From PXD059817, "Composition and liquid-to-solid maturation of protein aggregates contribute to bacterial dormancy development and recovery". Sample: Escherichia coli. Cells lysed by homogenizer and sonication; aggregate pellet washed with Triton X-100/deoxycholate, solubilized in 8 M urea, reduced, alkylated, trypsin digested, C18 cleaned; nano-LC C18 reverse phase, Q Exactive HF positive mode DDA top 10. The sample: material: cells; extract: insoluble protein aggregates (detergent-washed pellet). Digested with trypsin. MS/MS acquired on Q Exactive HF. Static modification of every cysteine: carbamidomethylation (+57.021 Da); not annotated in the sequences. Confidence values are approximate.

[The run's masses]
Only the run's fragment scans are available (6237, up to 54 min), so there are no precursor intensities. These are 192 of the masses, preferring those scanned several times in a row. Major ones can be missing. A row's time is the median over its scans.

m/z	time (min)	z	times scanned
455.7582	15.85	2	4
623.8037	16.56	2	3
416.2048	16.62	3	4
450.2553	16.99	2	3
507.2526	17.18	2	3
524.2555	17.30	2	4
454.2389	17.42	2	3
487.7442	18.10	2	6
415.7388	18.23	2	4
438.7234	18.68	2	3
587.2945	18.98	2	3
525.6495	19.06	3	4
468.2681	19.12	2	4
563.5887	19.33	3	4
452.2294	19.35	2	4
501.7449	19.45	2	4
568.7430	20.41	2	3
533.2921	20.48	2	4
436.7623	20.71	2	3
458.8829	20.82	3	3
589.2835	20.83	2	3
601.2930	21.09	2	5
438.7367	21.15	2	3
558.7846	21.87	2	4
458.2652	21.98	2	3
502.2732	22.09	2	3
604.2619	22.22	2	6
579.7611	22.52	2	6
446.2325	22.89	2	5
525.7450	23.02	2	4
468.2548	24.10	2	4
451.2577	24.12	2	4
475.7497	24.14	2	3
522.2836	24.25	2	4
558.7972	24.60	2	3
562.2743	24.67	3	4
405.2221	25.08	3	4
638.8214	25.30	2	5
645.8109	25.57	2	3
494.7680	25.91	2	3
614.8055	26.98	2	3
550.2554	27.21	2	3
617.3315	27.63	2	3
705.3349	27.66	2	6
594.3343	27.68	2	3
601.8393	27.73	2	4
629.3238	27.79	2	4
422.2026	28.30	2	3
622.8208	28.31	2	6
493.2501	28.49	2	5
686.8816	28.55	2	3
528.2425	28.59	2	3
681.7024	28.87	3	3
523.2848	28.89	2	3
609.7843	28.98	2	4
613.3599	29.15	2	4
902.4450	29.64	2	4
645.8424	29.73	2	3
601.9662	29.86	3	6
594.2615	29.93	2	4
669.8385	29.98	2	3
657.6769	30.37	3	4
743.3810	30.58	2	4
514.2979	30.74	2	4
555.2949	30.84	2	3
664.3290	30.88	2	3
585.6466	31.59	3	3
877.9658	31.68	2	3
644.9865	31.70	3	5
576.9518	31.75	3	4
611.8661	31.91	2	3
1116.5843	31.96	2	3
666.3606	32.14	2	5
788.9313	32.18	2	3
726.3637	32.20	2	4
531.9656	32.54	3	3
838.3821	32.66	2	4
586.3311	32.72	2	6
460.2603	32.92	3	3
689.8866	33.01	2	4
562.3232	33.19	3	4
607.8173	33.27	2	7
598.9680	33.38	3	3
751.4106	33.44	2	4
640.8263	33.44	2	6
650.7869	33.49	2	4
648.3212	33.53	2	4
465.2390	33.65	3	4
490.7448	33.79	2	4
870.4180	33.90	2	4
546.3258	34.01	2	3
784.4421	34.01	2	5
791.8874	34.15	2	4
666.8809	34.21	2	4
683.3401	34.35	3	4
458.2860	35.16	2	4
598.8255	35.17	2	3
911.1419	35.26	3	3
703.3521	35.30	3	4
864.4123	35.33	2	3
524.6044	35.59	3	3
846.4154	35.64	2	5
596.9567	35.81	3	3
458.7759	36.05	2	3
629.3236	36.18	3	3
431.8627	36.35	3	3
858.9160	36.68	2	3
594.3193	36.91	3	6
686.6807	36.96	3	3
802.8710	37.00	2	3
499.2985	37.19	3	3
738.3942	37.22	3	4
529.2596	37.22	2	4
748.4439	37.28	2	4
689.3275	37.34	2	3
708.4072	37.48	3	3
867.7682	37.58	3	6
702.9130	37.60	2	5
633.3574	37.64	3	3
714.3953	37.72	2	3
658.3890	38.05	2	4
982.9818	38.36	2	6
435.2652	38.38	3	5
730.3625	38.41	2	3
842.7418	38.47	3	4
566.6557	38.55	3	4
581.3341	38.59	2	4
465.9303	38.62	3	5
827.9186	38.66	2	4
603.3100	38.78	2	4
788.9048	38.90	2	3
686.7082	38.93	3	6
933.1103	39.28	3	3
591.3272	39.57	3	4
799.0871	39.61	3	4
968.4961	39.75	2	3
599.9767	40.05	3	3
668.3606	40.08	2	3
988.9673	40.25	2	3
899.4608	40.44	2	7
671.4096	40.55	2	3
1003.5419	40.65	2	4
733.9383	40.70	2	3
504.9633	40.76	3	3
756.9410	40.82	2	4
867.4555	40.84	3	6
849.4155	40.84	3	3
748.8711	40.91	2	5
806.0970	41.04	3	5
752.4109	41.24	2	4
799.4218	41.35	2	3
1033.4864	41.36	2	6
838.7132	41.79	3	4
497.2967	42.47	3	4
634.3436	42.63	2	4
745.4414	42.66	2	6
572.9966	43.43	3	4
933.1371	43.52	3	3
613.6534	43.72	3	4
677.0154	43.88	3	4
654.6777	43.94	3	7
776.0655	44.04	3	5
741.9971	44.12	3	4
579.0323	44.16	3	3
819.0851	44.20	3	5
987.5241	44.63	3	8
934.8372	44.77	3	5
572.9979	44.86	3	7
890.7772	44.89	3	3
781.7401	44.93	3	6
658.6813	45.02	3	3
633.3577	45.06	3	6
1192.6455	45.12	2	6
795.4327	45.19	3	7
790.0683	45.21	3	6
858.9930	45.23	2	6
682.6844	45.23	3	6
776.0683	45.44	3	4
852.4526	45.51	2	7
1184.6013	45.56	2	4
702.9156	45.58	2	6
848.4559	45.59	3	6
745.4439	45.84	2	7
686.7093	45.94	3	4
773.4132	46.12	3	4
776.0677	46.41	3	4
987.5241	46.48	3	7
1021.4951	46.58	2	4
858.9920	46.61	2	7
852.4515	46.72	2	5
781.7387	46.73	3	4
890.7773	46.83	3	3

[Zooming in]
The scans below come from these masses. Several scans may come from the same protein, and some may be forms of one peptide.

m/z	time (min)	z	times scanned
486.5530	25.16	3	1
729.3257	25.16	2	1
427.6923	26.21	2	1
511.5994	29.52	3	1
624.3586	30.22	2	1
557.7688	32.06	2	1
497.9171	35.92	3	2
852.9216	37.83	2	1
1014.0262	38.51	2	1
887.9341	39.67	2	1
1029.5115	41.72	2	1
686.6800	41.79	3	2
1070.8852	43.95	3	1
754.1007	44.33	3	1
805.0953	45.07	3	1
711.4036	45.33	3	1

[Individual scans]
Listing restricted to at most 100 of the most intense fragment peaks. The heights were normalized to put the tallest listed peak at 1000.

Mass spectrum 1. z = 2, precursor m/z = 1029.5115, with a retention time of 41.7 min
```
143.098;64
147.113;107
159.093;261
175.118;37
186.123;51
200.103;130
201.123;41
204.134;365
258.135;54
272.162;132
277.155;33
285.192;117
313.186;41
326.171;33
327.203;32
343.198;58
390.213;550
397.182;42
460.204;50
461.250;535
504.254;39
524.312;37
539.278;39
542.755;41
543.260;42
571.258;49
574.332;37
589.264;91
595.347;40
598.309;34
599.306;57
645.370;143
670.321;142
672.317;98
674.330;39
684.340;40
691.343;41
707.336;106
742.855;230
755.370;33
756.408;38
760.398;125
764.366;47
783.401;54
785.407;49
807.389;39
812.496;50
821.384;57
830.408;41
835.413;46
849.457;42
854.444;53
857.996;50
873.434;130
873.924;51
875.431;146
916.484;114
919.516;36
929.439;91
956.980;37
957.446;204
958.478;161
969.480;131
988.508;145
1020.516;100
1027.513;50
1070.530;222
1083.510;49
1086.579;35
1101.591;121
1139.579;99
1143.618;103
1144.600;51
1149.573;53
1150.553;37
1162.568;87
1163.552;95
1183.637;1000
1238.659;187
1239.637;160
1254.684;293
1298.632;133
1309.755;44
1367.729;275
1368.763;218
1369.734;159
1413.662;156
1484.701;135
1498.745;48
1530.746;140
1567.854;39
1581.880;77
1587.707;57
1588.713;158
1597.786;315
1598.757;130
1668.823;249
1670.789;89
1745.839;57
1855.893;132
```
ID: AAGLSQYEHLIDDAIAWGK - firm, 99%
Annotation: 147.113 is y_1, 159.093 is imm W, 186.123 is y_2-H2O, 200.103 is b_3, 201.123 is int. LS, 204.134 is y_2, 285.192 is a_4, 313.186 is b_4, 390.213 is y_3, 461.250 is y_4, 574.332 is y_5, 645.370 is y_6, 691.343 is b_7, 707.336 is b_13++, 742.855 is b_14++, 760.398 is y_7, 873.434 is y_15++, 875.431 is y_8, 957.446 is b_9, 958.478 is y_17++, 988.508 is y_9, 1020.516 is parent-H2O++, 1070.530 is b_10, 1101.591 is y_10, 1238.659 is y_11, 1298.632 is b_12, 1413.662 is b_13, 1484.701 is b_14, 1530.746 is y_13, 1597.786 is b_15, 1668.823 is b_16, 1745.839 is y_15

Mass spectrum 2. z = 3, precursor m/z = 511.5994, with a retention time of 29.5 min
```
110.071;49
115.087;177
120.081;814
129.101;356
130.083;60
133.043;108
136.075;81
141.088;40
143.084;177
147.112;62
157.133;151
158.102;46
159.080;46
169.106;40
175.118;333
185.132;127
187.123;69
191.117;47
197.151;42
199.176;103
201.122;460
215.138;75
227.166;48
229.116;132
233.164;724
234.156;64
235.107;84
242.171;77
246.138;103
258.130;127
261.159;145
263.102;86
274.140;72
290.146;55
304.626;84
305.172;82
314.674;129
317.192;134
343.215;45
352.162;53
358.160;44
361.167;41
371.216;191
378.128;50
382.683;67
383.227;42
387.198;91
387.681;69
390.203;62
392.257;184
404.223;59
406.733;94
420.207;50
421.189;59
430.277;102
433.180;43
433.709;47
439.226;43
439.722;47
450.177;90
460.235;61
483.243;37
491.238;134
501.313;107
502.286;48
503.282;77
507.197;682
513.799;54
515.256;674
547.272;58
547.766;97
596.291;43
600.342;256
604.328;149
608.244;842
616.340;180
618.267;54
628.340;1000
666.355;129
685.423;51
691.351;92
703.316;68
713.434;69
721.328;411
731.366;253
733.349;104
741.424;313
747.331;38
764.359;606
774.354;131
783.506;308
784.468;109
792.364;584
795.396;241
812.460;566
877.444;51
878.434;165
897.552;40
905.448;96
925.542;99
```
ID: RTEQILALTGCDR - firm, 99%
Annotation: 133.043 is imm C(cam), 175.118 is y_1, 215.138 is int. LT, 258.130 is b_4++, 290.146 is y_2, 304.626 is y_5++, 314.674 is b_5++, 352.162 is y_6-H2O++, 361.167 is y_6++, 371.216 is b_6++, 387.198 is b_3, 387.681 is y_7-H2O++, 406.733 is b_7++, 450.177 is y_3, 507.197 is y_4, 513.799 is b_9++, 515.256 is b_4, 600.342 is a_5, 608.244 is y_5, 628.340 is b_5, 703.316 is y_6-H2O, 721.328 is y_6, 741.424 is b_6, 774.354 is y_7-H2O, 784.468 is a_7, 792.364 is y_7, 812.460 is b_7, 897.552 is a_8, 905.448 is y_8, 925.542 is b_8
Probably mixed in: AAFDDAIAAR/2 at m/z 510.76, with 317.192 is y_3, 430.277 is y_4, 501.313 is y_5, 616.340 is y_6, 731.366 is y_7, 878.434 is y_8

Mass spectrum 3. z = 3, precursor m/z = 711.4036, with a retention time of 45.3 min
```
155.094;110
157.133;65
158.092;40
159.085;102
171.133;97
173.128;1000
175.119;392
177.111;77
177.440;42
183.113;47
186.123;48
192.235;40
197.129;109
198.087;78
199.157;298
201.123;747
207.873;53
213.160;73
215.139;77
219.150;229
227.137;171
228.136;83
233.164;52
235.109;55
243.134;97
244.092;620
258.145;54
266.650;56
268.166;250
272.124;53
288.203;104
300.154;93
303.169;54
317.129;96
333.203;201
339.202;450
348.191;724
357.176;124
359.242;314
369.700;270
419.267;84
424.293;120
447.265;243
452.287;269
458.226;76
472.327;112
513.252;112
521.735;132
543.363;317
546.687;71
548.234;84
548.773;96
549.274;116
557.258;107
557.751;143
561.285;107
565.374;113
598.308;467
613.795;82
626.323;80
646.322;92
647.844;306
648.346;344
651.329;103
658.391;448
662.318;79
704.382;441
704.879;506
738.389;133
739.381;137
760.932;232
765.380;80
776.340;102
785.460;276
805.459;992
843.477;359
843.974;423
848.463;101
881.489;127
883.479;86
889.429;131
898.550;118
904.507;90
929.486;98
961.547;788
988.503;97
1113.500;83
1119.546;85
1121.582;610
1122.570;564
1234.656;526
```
ID: TVFVPGLAILCGVFDALAIR - firm, 99%
Annotation: 158.092 is y_1-NH3, 173.128 is a_2, 175.119 is y_1, 183.113 is b_2-H2O, 197.129 is int. VP, 201.123 is b_2, 268.166 is int. PGL, 288.203 is y_2, 300.154 is int. DAL, 317.129 is int. CGV, 339.202 is int. PGLA, 348.191 is b_3, 359.242 is y_3, 419.267 is a_4, 447.265 is b_4, 452.287 is int. PGLAI, 472.327 is y_4, 543.363 is y_5, 561.285 is y_10++, 565.374 is int. PGLAIL, 658.391 is y_6, 785.460 is b_8, 805.459 is y_7, 843.477 is y_16++, 843.974 is y_16++ M+1, 898.550 is b_9, 961.547 is y_9, 1121.582 is y_10, 1234.656 is y_11

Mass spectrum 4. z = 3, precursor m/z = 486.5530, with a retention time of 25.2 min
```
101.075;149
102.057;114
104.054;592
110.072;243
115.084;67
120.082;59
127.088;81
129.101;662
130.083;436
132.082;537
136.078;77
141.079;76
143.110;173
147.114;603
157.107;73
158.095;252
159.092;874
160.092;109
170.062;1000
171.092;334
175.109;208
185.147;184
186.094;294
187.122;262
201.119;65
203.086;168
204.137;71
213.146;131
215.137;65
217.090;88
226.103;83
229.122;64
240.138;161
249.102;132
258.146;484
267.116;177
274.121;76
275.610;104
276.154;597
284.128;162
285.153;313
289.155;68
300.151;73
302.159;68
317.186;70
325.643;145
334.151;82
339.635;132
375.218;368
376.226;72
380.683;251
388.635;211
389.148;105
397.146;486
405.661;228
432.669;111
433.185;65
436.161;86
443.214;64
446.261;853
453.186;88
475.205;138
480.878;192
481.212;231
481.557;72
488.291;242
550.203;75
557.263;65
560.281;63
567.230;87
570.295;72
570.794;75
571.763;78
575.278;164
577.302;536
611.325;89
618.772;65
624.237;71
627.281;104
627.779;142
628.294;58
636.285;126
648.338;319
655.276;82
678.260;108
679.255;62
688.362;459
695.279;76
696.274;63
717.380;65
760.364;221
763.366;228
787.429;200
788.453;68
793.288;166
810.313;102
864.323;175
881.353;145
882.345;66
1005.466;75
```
ID: WEHNQDAMAVEK - firm, 99%
Annotation: 104.054 is imm M, 110.072 is imm H, 129.101 is y_1-H2O, 147.114 is y_1, 159.092 is imm W, 203.086 is int. AM, 258.146 is y_2-H2O, 274.121 is int. AMA, 275.610 is b_4-NH3++, 276.154 is y_2, 289.155 is y_5++, 339.635 is b_5-NH3++, 375.218 is y_3, 389.148 is int. DAMA, 397.146 is b_6-NH3++, 405.661 is b_6++, 432.669 is b_7-NH3++, 446.261 is y_4, 453.186 is b_3, 480.878 is parent-NH3+++, 481.212 is parent-NH3+++ M+1, 550.203 is b_4-NH3, 560.281 is y_5-NH3, 567.230 is b_4, 571.763 is y_10++, 577.302 is y_5, 627.281 is y_11-H2O++, 627.779 is y_11-NH3++, 636.285 is y_11++, 648.338 is y_6, 678.260 is b_5-NH3, 695.279 is b_5, 763.366 is y_7, 793.288 is b_6-NH3, 810.313 is b_6, 864.323 is b_7-NH3, 881.353 is b_7, 1005.466 is y_9

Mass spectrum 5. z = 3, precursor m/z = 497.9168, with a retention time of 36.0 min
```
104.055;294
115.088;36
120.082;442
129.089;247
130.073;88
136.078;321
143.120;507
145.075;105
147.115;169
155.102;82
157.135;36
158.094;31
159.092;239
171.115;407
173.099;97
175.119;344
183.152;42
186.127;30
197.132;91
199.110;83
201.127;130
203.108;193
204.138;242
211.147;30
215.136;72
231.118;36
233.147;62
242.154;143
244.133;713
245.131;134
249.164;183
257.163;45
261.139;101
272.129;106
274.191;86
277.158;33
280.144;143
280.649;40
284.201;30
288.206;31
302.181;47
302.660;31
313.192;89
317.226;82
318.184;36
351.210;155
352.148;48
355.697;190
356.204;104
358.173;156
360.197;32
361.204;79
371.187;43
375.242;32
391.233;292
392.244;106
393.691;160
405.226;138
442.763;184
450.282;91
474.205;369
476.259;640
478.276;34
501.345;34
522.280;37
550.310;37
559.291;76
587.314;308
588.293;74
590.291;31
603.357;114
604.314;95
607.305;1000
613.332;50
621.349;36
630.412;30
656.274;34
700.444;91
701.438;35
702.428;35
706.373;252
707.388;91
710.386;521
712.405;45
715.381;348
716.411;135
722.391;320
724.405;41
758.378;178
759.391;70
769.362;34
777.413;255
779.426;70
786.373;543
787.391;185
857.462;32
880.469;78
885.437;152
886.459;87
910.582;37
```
ID: SRDDLQAVMAMVR - firm, 99%
Annotation: 104.055 is imm M, 158.094 is y_1-NH3, 175.119 is y_1, 257.163 is y_2-NH3, 274.191 is y_2, 358.173 is b_6++, 393.691 is b_7++, 405.226 is y_3, 476.259 is y_4, 607.305 is y_5, 706.373 is y_6, 758.378 is a_7, 769.362 is b_7-NH3, 777.413 is y_7, 786.373 is b_7, 885.437 is b_8

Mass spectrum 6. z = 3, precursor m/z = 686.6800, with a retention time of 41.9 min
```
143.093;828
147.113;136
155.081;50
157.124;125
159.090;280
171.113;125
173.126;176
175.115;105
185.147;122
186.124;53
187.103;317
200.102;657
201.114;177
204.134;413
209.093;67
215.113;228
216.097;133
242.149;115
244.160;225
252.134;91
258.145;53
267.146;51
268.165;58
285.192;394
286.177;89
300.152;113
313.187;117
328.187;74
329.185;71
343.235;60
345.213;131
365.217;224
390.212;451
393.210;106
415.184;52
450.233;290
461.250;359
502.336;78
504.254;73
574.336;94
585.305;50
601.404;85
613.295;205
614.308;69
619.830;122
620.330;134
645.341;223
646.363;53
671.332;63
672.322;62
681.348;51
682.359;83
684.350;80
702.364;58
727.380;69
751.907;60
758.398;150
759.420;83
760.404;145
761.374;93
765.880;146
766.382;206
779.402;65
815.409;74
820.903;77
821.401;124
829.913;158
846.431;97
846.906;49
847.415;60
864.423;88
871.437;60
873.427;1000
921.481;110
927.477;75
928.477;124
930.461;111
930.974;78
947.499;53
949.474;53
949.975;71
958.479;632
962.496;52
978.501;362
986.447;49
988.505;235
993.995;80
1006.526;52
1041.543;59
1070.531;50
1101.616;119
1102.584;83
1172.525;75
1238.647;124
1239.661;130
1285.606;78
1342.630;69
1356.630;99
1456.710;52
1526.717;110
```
The same neutral mass as scan 1, in a different charge state and at about the same time. The peaks in common include scan 1's y_3, y_4, y_5, y_7, y_9, y_11, y_15++ and y_17++.
ID: AAGLSQYEHLIDDAIAWGK - firm, 99%
Annotation: 147.113 is y_1, 159.090 is imm W, 186.124 is y_2-H2O, 200.102 is b_3, 204.134 is y_2, 242.149 is int. AGL, 258.145 is int. GLS, 285.192 is a_4, 300.152 is int. DAI, 313.187 is b_4, 390.212 is y_3, 415.184 is int. IDDA, 461.250 is y_4, 574.336 is y_5, 619.830 is y_11++, 620.330 is y_11++ M+1, 684.350 is y_12++, 760.404 is y_7, 765.880 is y_13++, 766.382 is y_13++ M+1, 820.903 is y_14-H2O++, 821.401 is y_14-NH3++, 829.913 is y_14++, 864.423 is y_15-H2O++, 873.427 is y_15++, 949.474 is y_17-H2O++, 949.975 is y_17-NH3++, 958.479 is y_17++, 988.505 is y_9, 993.995 is y_18++, 1070.531 is b_10, 1238.647 is y_11, 1239.661 is y_11 M+1

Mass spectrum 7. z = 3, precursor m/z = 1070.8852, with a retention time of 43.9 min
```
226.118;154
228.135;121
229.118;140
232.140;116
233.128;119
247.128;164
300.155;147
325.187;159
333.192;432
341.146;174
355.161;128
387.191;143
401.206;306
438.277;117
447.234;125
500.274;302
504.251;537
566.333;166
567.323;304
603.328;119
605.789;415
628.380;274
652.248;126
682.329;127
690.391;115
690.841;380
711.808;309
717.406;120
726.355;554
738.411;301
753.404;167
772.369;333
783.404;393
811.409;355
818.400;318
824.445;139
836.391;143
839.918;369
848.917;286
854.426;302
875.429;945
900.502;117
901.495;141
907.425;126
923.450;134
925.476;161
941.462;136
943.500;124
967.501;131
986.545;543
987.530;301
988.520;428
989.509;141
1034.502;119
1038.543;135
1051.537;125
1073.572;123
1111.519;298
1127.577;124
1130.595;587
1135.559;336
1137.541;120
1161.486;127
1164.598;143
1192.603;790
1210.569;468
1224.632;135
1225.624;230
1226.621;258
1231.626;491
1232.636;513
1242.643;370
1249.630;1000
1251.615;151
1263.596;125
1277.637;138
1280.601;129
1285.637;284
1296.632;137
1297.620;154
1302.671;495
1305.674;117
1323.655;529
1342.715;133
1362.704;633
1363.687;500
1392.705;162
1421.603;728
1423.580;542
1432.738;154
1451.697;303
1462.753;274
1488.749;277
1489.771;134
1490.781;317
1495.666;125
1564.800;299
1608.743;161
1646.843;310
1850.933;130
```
ID: VEATPQDIIAWTEGNALVATGSPFNPVVWK - firm, 99%
Annotation: 229.118 is b_2, 300.155 is b_3, 333.192 is y_2, 401.206 is b_4, 628.380 is y_5, 854.426 is b_8, 943.500 is y_18++, 967.501 is b_9, 986.545 is y_8, 1038.543 is b_10, 1073.572 is y_9, 1130.595 is y_10, 1224.632 is b_11, 1231.626 is y_11, 1232.636 is y_11 M+1, 1285.637 is y_12-NH3, 1302.671 is y_12, 1608.743 is b_15-NH3
Probably mixed in: PVQIQGGDDSNVIGAIGGAVLGGFLGNTVGGGTGR/3 at m/z 1070.89, with 232.140 is y_2, 325.187 is b_3, 447.234 is y_5, 504.251 is y_6, 566.333 is b_5, 875.429 is y_10, 988.520 is y_11, 1192.603 is y_13, 1210.569 is b_12, 1249.630 is y_14, 1323.655 is b_13, 1362.704 is y_15, 1564.800 is b_16

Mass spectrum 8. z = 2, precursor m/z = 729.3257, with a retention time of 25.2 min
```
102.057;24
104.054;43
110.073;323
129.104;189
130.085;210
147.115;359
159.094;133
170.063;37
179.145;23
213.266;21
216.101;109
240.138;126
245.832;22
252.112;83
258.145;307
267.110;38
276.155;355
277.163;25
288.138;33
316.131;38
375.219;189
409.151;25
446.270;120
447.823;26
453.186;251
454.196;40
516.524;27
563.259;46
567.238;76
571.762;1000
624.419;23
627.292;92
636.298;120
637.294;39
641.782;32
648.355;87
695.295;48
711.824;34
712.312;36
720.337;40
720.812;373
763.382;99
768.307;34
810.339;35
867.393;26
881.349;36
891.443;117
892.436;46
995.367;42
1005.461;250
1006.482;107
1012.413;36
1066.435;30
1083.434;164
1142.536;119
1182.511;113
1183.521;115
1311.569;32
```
Same neutral mass as scan 4, in a different charge state and at about the same time. Recurring here: scan 4's y_1, y_2, y_3, y_4, y_7, y_9, y_10++ and y_11++.
ID: WEHNQDAMAVEK - firm, 99%
Annotation: 102.057 is imm E, 104.054 is imm M, 110.073 is imm H, 129.104 is y_1-H2O, 130.085 is y_1-NH3, 147.115 is y_1, 159.094 is imm W, 252.112 is int. HN, 258.145 is y_2-H2O, 267.110 is int. EH, 276.155 is y_2, 288.138 is a_2, 316.131 is b_2, 375.219 is y_3, 446.270 is y_4, 453.186 is b_3, 563.259 is y_10-NH3++, 567.238 is b_4, 571.762 is y_10++, 627.292 is y_11-H2O++, 636.298 is y_11++, 648.355 is y_6, 695.295 is b_5, 720.337 is parent-H2O++, 720.812 is parent-NH3++, 763.382 is y_7, 810.339 is b_6, 881.349 is b_7, 891.443 is y_8, 995.367 is b_8-NH3, 1005.461 is y_9, 1012.413 is b_8, 1083.434 is b_9, 1142.536 is y_10, 1182.511 is b_10, 1183.521 is b_10 M+1, 1311.569 is b_11

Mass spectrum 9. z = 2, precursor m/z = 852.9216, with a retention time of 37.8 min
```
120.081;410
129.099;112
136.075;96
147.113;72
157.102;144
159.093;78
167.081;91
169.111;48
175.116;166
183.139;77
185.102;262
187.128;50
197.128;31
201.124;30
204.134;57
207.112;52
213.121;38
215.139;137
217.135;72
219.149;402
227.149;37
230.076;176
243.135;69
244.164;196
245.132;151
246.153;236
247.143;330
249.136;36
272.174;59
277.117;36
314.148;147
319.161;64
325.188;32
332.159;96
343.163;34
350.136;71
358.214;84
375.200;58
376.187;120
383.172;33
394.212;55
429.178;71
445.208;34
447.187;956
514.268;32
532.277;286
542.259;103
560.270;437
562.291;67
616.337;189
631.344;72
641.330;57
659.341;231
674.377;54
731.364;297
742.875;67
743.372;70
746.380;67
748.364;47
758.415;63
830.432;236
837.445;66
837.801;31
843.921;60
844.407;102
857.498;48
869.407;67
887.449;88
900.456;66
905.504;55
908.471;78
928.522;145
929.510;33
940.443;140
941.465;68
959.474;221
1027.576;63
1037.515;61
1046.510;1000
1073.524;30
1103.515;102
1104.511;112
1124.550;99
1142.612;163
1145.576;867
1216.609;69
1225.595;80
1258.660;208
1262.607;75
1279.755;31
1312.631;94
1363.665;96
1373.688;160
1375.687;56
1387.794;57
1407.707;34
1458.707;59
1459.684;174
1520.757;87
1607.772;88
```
ID: PSFDIVSEVDLQEAR - firm, 99%
Annotation: 120.081 is imm F, 167.081 is b_2-H2O, 175.116 is y_1, 246.153 is y_2, 314.148 is b_3-H2O, 332.159 is b_3, 350.136 is int. SFD, 375.200 is y_3, 376.187 is int. FDI, 429.178 is b_4-H2O, 447.187 is b_4, 532.277 is a_5, 542.259 is b_5-H2O, 560.270 is b_5, 616.337 is y_5, 631.344 is a_6, 641.330 is b_6-H2O, 659.341 is b_6, 731.364 is y_6, 746.380 is b_7, 830.432 is y_7, 843.921 is parent-H2O++, 844.407 is parent-NH3++, 941.465 is y_8-H2O, 959.474 is y_8, 1046.510 is y_9, 1145.576 is y_10, 1258.660 is y_11, 1312.631 is b_12-H2O, 1373.688 is y_12, 1459.684 is b_13, 1520.757 is y_13, 1607.772 is y_14
Probably mixed in: EIPFLYASSAATYGGR/2 at m/z 851.92, with 243.135 is b_2, 869.407 is y_9, 940.443 is y_10, 1103.515 is y_11, 1363.665 is y_13

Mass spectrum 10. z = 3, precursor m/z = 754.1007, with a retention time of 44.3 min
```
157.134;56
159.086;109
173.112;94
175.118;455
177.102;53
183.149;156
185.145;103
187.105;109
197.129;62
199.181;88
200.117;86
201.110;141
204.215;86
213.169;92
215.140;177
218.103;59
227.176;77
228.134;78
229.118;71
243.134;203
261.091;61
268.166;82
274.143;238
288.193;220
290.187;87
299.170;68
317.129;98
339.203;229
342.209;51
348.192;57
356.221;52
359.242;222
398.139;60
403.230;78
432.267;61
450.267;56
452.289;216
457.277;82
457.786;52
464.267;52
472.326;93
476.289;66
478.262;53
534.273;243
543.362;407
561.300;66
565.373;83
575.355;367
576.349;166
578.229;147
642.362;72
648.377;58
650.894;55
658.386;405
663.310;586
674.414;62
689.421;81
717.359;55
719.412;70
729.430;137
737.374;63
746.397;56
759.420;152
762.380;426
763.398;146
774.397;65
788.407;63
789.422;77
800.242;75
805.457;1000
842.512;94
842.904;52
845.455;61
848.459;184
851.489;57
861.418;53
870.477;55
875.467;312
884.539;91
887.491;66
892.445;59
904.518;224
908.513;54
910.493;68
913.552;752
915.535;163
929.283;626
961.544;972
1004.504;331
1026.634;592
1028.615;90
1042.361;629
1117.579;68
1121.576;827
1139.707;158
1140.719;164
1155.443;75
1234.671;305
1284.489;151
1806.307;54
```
Relative to scan 3, the neutral mass is about 128.09 Da heavier. The peaks in common include scan 3's y_3, y_4, y_5, y_6, y_7, y_9, y_10 and y_11. Moved by the same mass: that scan's b_3 to 476.289 (b_4 here), b_4 to 575.355 (b_5 here), b_8 to 913.552 (b_9 here), b_9 to 1026.634 (b_10 here).
ID: KTVFVPGLAILCGVFDALAIR - firm, 99%
Annotation: 175.118 is y_1, 197.129 is int. VP, 199.181 is int. IL-CO, 227.176 is int. IL, 268.166 is int. PGL, 317.129 is int. CGV, 339.203 is int. PGLA, 342.209 is y_3-NH3, 348.192 is int. TVF, 359.242 is y_3, 403.230 is y_7++, 452.289 is int. PGLAI, 457.277 is b_9++, 472.326 is y_4, 476.289 is b_4, 543.362 is y_5, 561.300 is y_10++, 565.373 is int. PGLAIL, 575.355 is b_5, 658.386 is y_6, 719.412 is b_14-H2O++, 729.430 is b_7, 805.457 is y_7, 842.512 is b_8, 887.491 is y_8-NH3, 904.518 is y_8, 913.552 is b_9, 961.544 is y_9, 1026.634 is b_10, 1121.576 is y_10, 1139.707 is b_11, 1140.719 is b_11 M+1, 1234.671 is y_11

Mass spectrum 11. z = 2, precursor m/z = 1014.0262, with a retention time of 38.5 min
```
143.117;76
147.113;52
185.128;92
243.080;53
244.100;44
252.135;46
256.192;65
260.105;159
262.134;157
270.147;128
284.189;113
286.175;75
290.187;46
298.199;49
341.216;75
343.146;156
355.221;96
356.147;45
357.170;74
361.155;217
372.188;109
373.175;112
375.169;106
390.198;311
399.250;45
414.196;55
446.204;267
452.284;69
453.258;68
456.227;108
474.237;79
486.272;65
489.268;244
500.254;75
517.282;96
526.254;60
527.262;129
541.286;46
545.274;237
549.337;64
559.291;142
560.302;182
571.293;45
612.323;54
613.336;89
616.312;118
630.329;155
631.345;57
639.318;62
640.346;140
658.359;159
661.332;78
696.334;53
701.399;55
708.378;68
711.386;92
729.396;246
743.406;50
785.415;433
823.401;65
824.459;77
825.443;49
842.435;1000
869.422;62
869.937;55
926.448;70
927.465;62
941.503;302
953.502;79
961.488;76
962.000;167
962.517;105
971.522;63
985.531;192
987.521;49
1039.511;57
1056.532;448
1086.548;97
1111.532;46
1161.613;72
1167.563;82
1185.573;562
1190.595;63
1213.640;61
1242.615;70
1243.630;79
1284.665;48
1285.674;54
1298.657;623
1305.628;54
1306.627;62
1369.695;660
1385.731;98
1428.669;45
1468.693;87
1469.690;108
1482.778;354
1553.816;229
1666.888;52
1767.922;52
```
ID: VCTLALALEDVGPQAVQDK - firm, 99%
Annotation: 147.113 is y_1, 185.128 is int. LA, 260.105 is b_2, 286.175 is int. TLA, 343.146 is b_3-H2O, 361.155 is b_3, 372.188 is y_3-H2O, 373.175 is y_3-NH3, 375.169 is int. CTL, 390.198 is y_3, 414.196 is int. AVQD, 446.204 is int. CTLA, 456.227 is b_4-H2O, 474.237 is b_4, 489.268 is y_4, 517.282 is a_5, 527.262 is b_5-H2O, 545.274 is b_5, 560.302 is y_5, 640.346 is b_6-H2O, 658.359 is b_6, 701.399 is a_7, 711.386 is b_7-H2O, 729.396 is b_7, 785.415 is y_7, 825.443 is y_16-NH3++, 842.435 is y_8, 941.503 is y_9, 953.502 is b_9-H2O, 971.522 is b_9, 1039.511 is y_10-NH3, 1056.532 is y_10, 1086.548 is b_10, 1167.563 is y_11-H2O, 1185.573 is y_11, 1298.657 is y_12, 1369.695 is y_13, 1482.778 is y_14, 1553.816 is y_15, 1666.888 is y_16

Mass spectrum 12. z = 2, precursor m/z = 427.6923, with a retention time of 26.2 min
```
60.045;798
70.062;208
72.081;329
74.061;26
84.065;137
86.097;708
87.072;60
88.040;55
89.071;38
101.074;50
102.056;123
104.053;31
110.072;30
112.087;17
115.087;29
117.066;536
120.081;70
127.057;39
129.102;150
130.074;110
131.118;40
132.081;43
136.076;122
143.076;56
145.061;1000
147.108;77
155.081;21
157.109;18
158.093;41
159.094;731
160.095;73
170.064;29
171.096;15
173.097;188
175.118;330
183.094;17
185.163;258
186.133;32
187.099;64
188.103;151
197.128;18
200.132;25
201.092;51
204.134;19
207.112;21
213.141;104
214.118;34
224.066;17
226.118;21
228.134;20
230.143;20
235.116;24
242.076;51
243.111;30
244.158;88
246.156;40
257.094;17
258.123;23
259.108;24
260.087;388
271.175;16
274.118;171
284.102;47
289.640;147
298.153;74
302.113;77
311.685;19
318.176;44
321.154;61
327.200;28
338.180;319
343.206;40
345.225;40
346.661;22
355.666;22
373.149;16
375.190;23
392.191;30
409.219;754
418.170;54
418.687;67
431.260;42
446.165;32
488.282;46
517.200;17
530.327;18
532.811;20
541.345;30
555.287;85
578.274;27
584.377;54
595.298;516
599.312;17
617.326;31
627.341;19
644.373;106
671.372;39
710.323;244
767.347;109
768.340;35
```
ID: SGDWAYR - firm, 99%
Annotation: 60.045 is a_1, 88.040 is imm D, 112.087 is imm R-NH3, 117.066 is a_2, 136.076 is imm Y, 145.061 is b_2, 157.109 is y_1-H2O, 158.093 is y_1-NH3, 175.118 is y_1, 242.076 is b_3-H2O, 258.123 is int. WA, 260.087 is b_3, 274.118 is int. DW-CO, 289.640 is y_4-NH3++, 298.153 is y_4++, 302.113 is int. DW, 321.154 is y_2-NH3, 338.180 is y_2, 346.661 is y_5-H2O++, 355.666 is y_5++, 373.149 is int. DWA, 392.191 is y_3-NH3, 409.219 is y_3, 418.170 is a_4, 418.687 is parent-H2O++, 446.165 is b_4, 517.200 is b_5, 578.274 is y_4-NH3, 595.298 is y_4, 710.323 is y_5, 767.347 is y_6

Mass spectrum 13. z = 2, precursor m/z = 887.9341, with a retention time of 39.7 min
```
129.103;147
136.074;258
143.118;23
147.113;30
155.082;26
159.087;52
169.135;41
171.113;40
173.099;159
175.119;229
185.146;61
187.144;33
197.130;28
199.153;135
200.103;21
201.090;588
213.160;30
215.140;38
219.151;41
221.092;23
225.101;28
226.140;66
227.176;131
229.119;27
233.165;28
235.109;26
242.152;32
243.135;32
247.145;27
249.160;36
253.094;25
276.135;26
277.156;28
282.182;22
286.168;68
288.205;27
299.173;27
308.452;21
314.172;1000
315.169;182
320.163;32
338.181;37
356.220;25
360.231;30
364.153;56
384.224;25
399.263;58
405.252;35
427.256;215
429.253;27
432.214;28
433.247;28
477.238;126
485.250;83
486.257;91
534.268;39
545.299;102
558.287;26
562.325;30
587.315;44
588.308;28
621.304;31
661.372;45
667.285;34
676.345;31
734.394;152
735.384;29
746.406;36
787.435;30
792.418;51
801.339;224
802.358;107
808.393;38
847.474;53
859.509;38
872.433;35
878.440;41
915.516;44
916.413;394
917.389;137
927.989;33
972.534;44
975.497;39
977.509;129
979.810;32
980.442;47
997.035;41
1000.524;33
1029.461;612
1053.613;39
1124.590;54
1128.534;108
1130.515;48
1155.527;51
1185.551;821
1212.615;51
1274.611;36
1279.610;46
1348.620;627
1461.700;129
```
ID: AELLYGVIDNSDFYR - firm, 99%
Annotation: 136.074 is imm Y, 175.119 is y_1, 201.090 is b_2, 213.160 is int. VI, 215.140 is int. EL-CO, 221.092 is int. YG, 227.176 is int. LL, 229.119 is int. ID, 243.135 is int. EL, 249.160 is int. LY-CO, 277.156 is int. LY, 314.172 is b_3, 320.163 is int. YGV, 338.181 is y_2, 356.220 is int. ELL, 399.263 is a_4, 427.256 is b_4, 433.247 is int. LYGV, 485.250 is y_3, 746.406 is b_7, 1029.461 is y_8, 1128.534 is y_9, 1185.551 is y_10, 1348.620 is y_11, 1461.700 is y_12

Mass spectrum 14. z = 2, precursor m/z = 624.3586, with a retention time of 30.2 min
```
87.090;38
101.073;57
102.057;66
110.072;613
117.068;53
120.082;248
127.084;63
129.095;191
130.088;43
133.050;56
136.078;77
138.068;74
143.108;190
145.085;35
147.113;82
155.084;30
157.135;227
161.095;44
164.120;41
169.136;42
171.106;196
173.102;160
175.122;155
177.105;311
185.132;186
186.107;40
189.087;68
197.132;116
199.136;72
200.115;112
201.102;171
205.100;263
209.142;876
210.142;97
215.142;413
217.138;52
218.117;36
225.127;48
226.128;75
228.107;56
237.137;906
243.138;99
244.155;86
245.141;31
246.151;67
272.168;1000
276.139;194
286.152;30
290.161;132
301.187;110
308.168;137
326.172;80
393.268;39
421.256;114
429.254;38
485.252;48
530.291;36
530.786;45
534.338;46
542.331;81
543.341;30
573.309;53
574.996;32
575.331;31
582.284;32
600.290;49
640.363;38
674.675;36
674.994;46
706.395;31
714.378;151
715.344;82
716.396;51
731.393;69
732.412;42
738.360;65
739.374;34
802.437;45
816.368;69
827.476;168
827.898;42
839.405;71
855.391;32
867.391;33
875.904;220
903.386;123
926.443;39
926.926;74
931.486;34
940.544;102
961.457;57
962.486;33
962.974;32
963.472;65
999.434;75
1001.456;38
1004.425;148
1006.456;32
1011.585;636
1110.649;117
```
ID: HVAILGDLQGPK - firm, 99%
Annotation: 110.072 is imm H, 130.088 is y_1-NH3, 147.113 is y_1, 209.142 is a_2, 237.137 is b_2, 290.161 is b_3-H2O, 301.187 is y_3, 308.168 is b_3, 421.256 is b_4, 534.338 is b_5, 542.331 is y_5, 706.395 is b_7, 714.378 is y_7, 827.476 is y_8, 940.544 is y_9, 1011.585 is y_10, 1110.649 is y_11

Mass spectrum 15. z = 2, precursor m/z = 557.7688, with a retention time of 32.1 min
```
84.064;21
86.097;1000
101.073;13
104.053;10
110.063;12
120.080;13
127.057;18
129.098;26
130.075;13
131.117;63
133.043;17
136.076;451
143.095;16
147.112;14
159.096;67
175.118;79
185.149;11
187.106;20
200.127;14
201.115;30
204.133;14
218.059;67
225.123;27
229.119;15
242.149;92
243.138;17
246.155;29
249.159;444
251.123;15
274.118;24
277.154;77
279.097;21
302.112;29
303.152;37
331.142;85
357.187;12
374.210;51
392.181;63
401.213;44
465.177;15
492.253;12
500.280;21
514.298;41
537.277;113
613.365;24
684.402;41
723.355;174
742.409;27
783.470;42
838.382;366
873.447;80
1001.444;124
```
ID: IYDWYQAR - firm, 99%
Annotation: 86.097 is imm L/I, 136.076 is imm Y, 175.118 is y_1, 246.155 is y_2, 249.159 is a_2, 274.118 is int. DW-CO, 277.154 is b_2, 279.097 is int. YD, 302.112 is int. DW, 357.187 is y_3-NH3, 374.210 is y_3, 392.181 is b_3, 465.177 is int. YDW, 537.277 is y_4, 723.355 is y_5, 838.382 is y_6, 1001.444 is y_7

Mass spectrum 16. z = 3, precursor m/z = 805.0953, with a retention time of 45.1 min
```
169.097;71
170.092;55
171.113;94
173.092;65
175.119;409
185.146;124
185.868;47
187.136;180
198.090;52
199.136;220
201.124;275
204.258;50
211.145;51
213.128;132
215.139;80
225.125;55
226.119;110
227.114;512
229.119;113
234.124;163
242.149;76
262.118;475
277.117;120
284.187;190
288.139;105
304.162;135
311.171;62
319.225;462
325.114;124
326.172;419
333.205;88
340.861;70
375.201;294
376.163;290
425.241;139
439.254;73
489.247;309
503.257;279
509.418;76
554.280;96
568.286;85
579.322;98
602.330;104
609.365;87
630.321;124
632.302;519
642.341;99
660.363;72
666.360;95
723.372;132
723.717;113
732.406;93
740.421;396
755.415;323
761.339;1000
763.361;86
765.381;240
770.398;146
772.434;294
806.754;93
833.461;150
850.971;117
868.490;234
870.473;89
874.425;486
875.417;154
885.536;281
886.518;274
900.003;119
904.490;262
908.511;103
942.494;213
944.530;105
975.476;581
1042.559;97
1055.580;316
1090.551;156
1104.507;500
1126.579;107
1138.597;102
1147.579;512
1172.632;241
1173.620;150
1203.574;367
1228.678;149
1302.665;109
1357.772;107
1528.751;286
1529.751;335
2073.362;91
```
ID: NFNLLGLLPEVVETIEEQAER - good, 90%
Annotation: 171.113 is int. LG, 175.119 is y_1, 201.124 is int. EV-CO, 211.145 is int. LP, 215.139 is int. TI, 229.119 is int. EV, 234.124 is a_2, 262.118 is b_2, 304.162 is y_2, 326.172 is int. PEV, 375.201 is y_3, 376.163 is b_3, 425.241 is int. PEVV, 439.254 is int. LPEV, 489.247 is b_4, 503.257 is y_4, 554.280 is int. PEVVE, 602.330 is b_5, 632.302 is y_5, 755.415 is b_7-NH3, 761.339 is y_6, 772.434 is b_7, 868.490 is b_8-NH3, 874.425 is y_7, 975.476 is y_8, 1104.507 is y_9, 1203.574 is y_10, 1302.665 is y_11, 1528.751 is y_13, 1529.751 is y_13 M+1

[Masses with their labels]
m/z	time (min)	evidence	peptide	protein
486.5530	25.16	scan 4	WEHNQDAMAVEK	talA
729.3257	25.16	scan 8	WEHNQDAMAVEK	talA
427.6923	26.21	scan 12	SGDWAYR	glsA1
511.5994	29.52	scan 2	RTEQILALTGCDR	talA
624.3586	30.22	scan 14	HVAILGDLQGPK	pykA
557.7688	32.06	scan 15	IYDWYQAR	talA
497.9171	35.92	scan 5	SRDDLQAVMAMVR	yajQ
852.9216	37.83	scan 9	PSFDIVSEVDLQEAR	yajQ
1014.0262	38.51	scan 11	VCTLALALEDVGPQAVQDK	glsA1
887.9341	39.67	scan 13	AELLYGVIDNSDFYR	serC
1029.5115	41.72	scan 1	AAGLSQYEHLIDDAIAWGK	talA
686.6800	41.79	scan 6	AAGLSQYEHLIDDAIAWGK	talA
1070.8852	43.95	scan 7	VEATPQDIIAWTEGNALVATGSPFNPVVWK	maeA
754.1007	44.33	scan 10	KTVFVPGLAILCGVFDALAIR	ppx
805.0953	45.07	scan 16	NFNLLGLLPEVVETIEEQAER	maeA
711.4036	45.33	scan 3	TVFVPGLAILCGVFDALAIR	ppx

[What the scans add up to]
- Scans 1, 2, 4, 6, 8 and 15: 4 peptides of Transaldolase A (talA, P0A869). These scans cover residues 41-59, 181-188, 228-240 and 282-293 of its 316 residues.
- Scans 3 and 10: 2 peptides of Exopolyphosphatase (ppx, P0AFL8). These scans cover residues 268-288 of its 513 residues.
- Scans 5 and 9: 2 peptides of Nucleotide-binding protein YajQ (yajQ, P0A8E9). These scans cover residues 2-16 and 136-148 of its 163 residues.
- Scans 7 and 16: 2 peptides of NAD-dependent malic enzyme (maeA, Q8XAS9). These scans cover residues 39-59 and 423-452 of its 565 residues.
- Scans 11 and 12: 2 peptides of Glutaminase 1 (glsA1, P77454). These scans cover residues 70-88 and 247-253 of its 310 residues.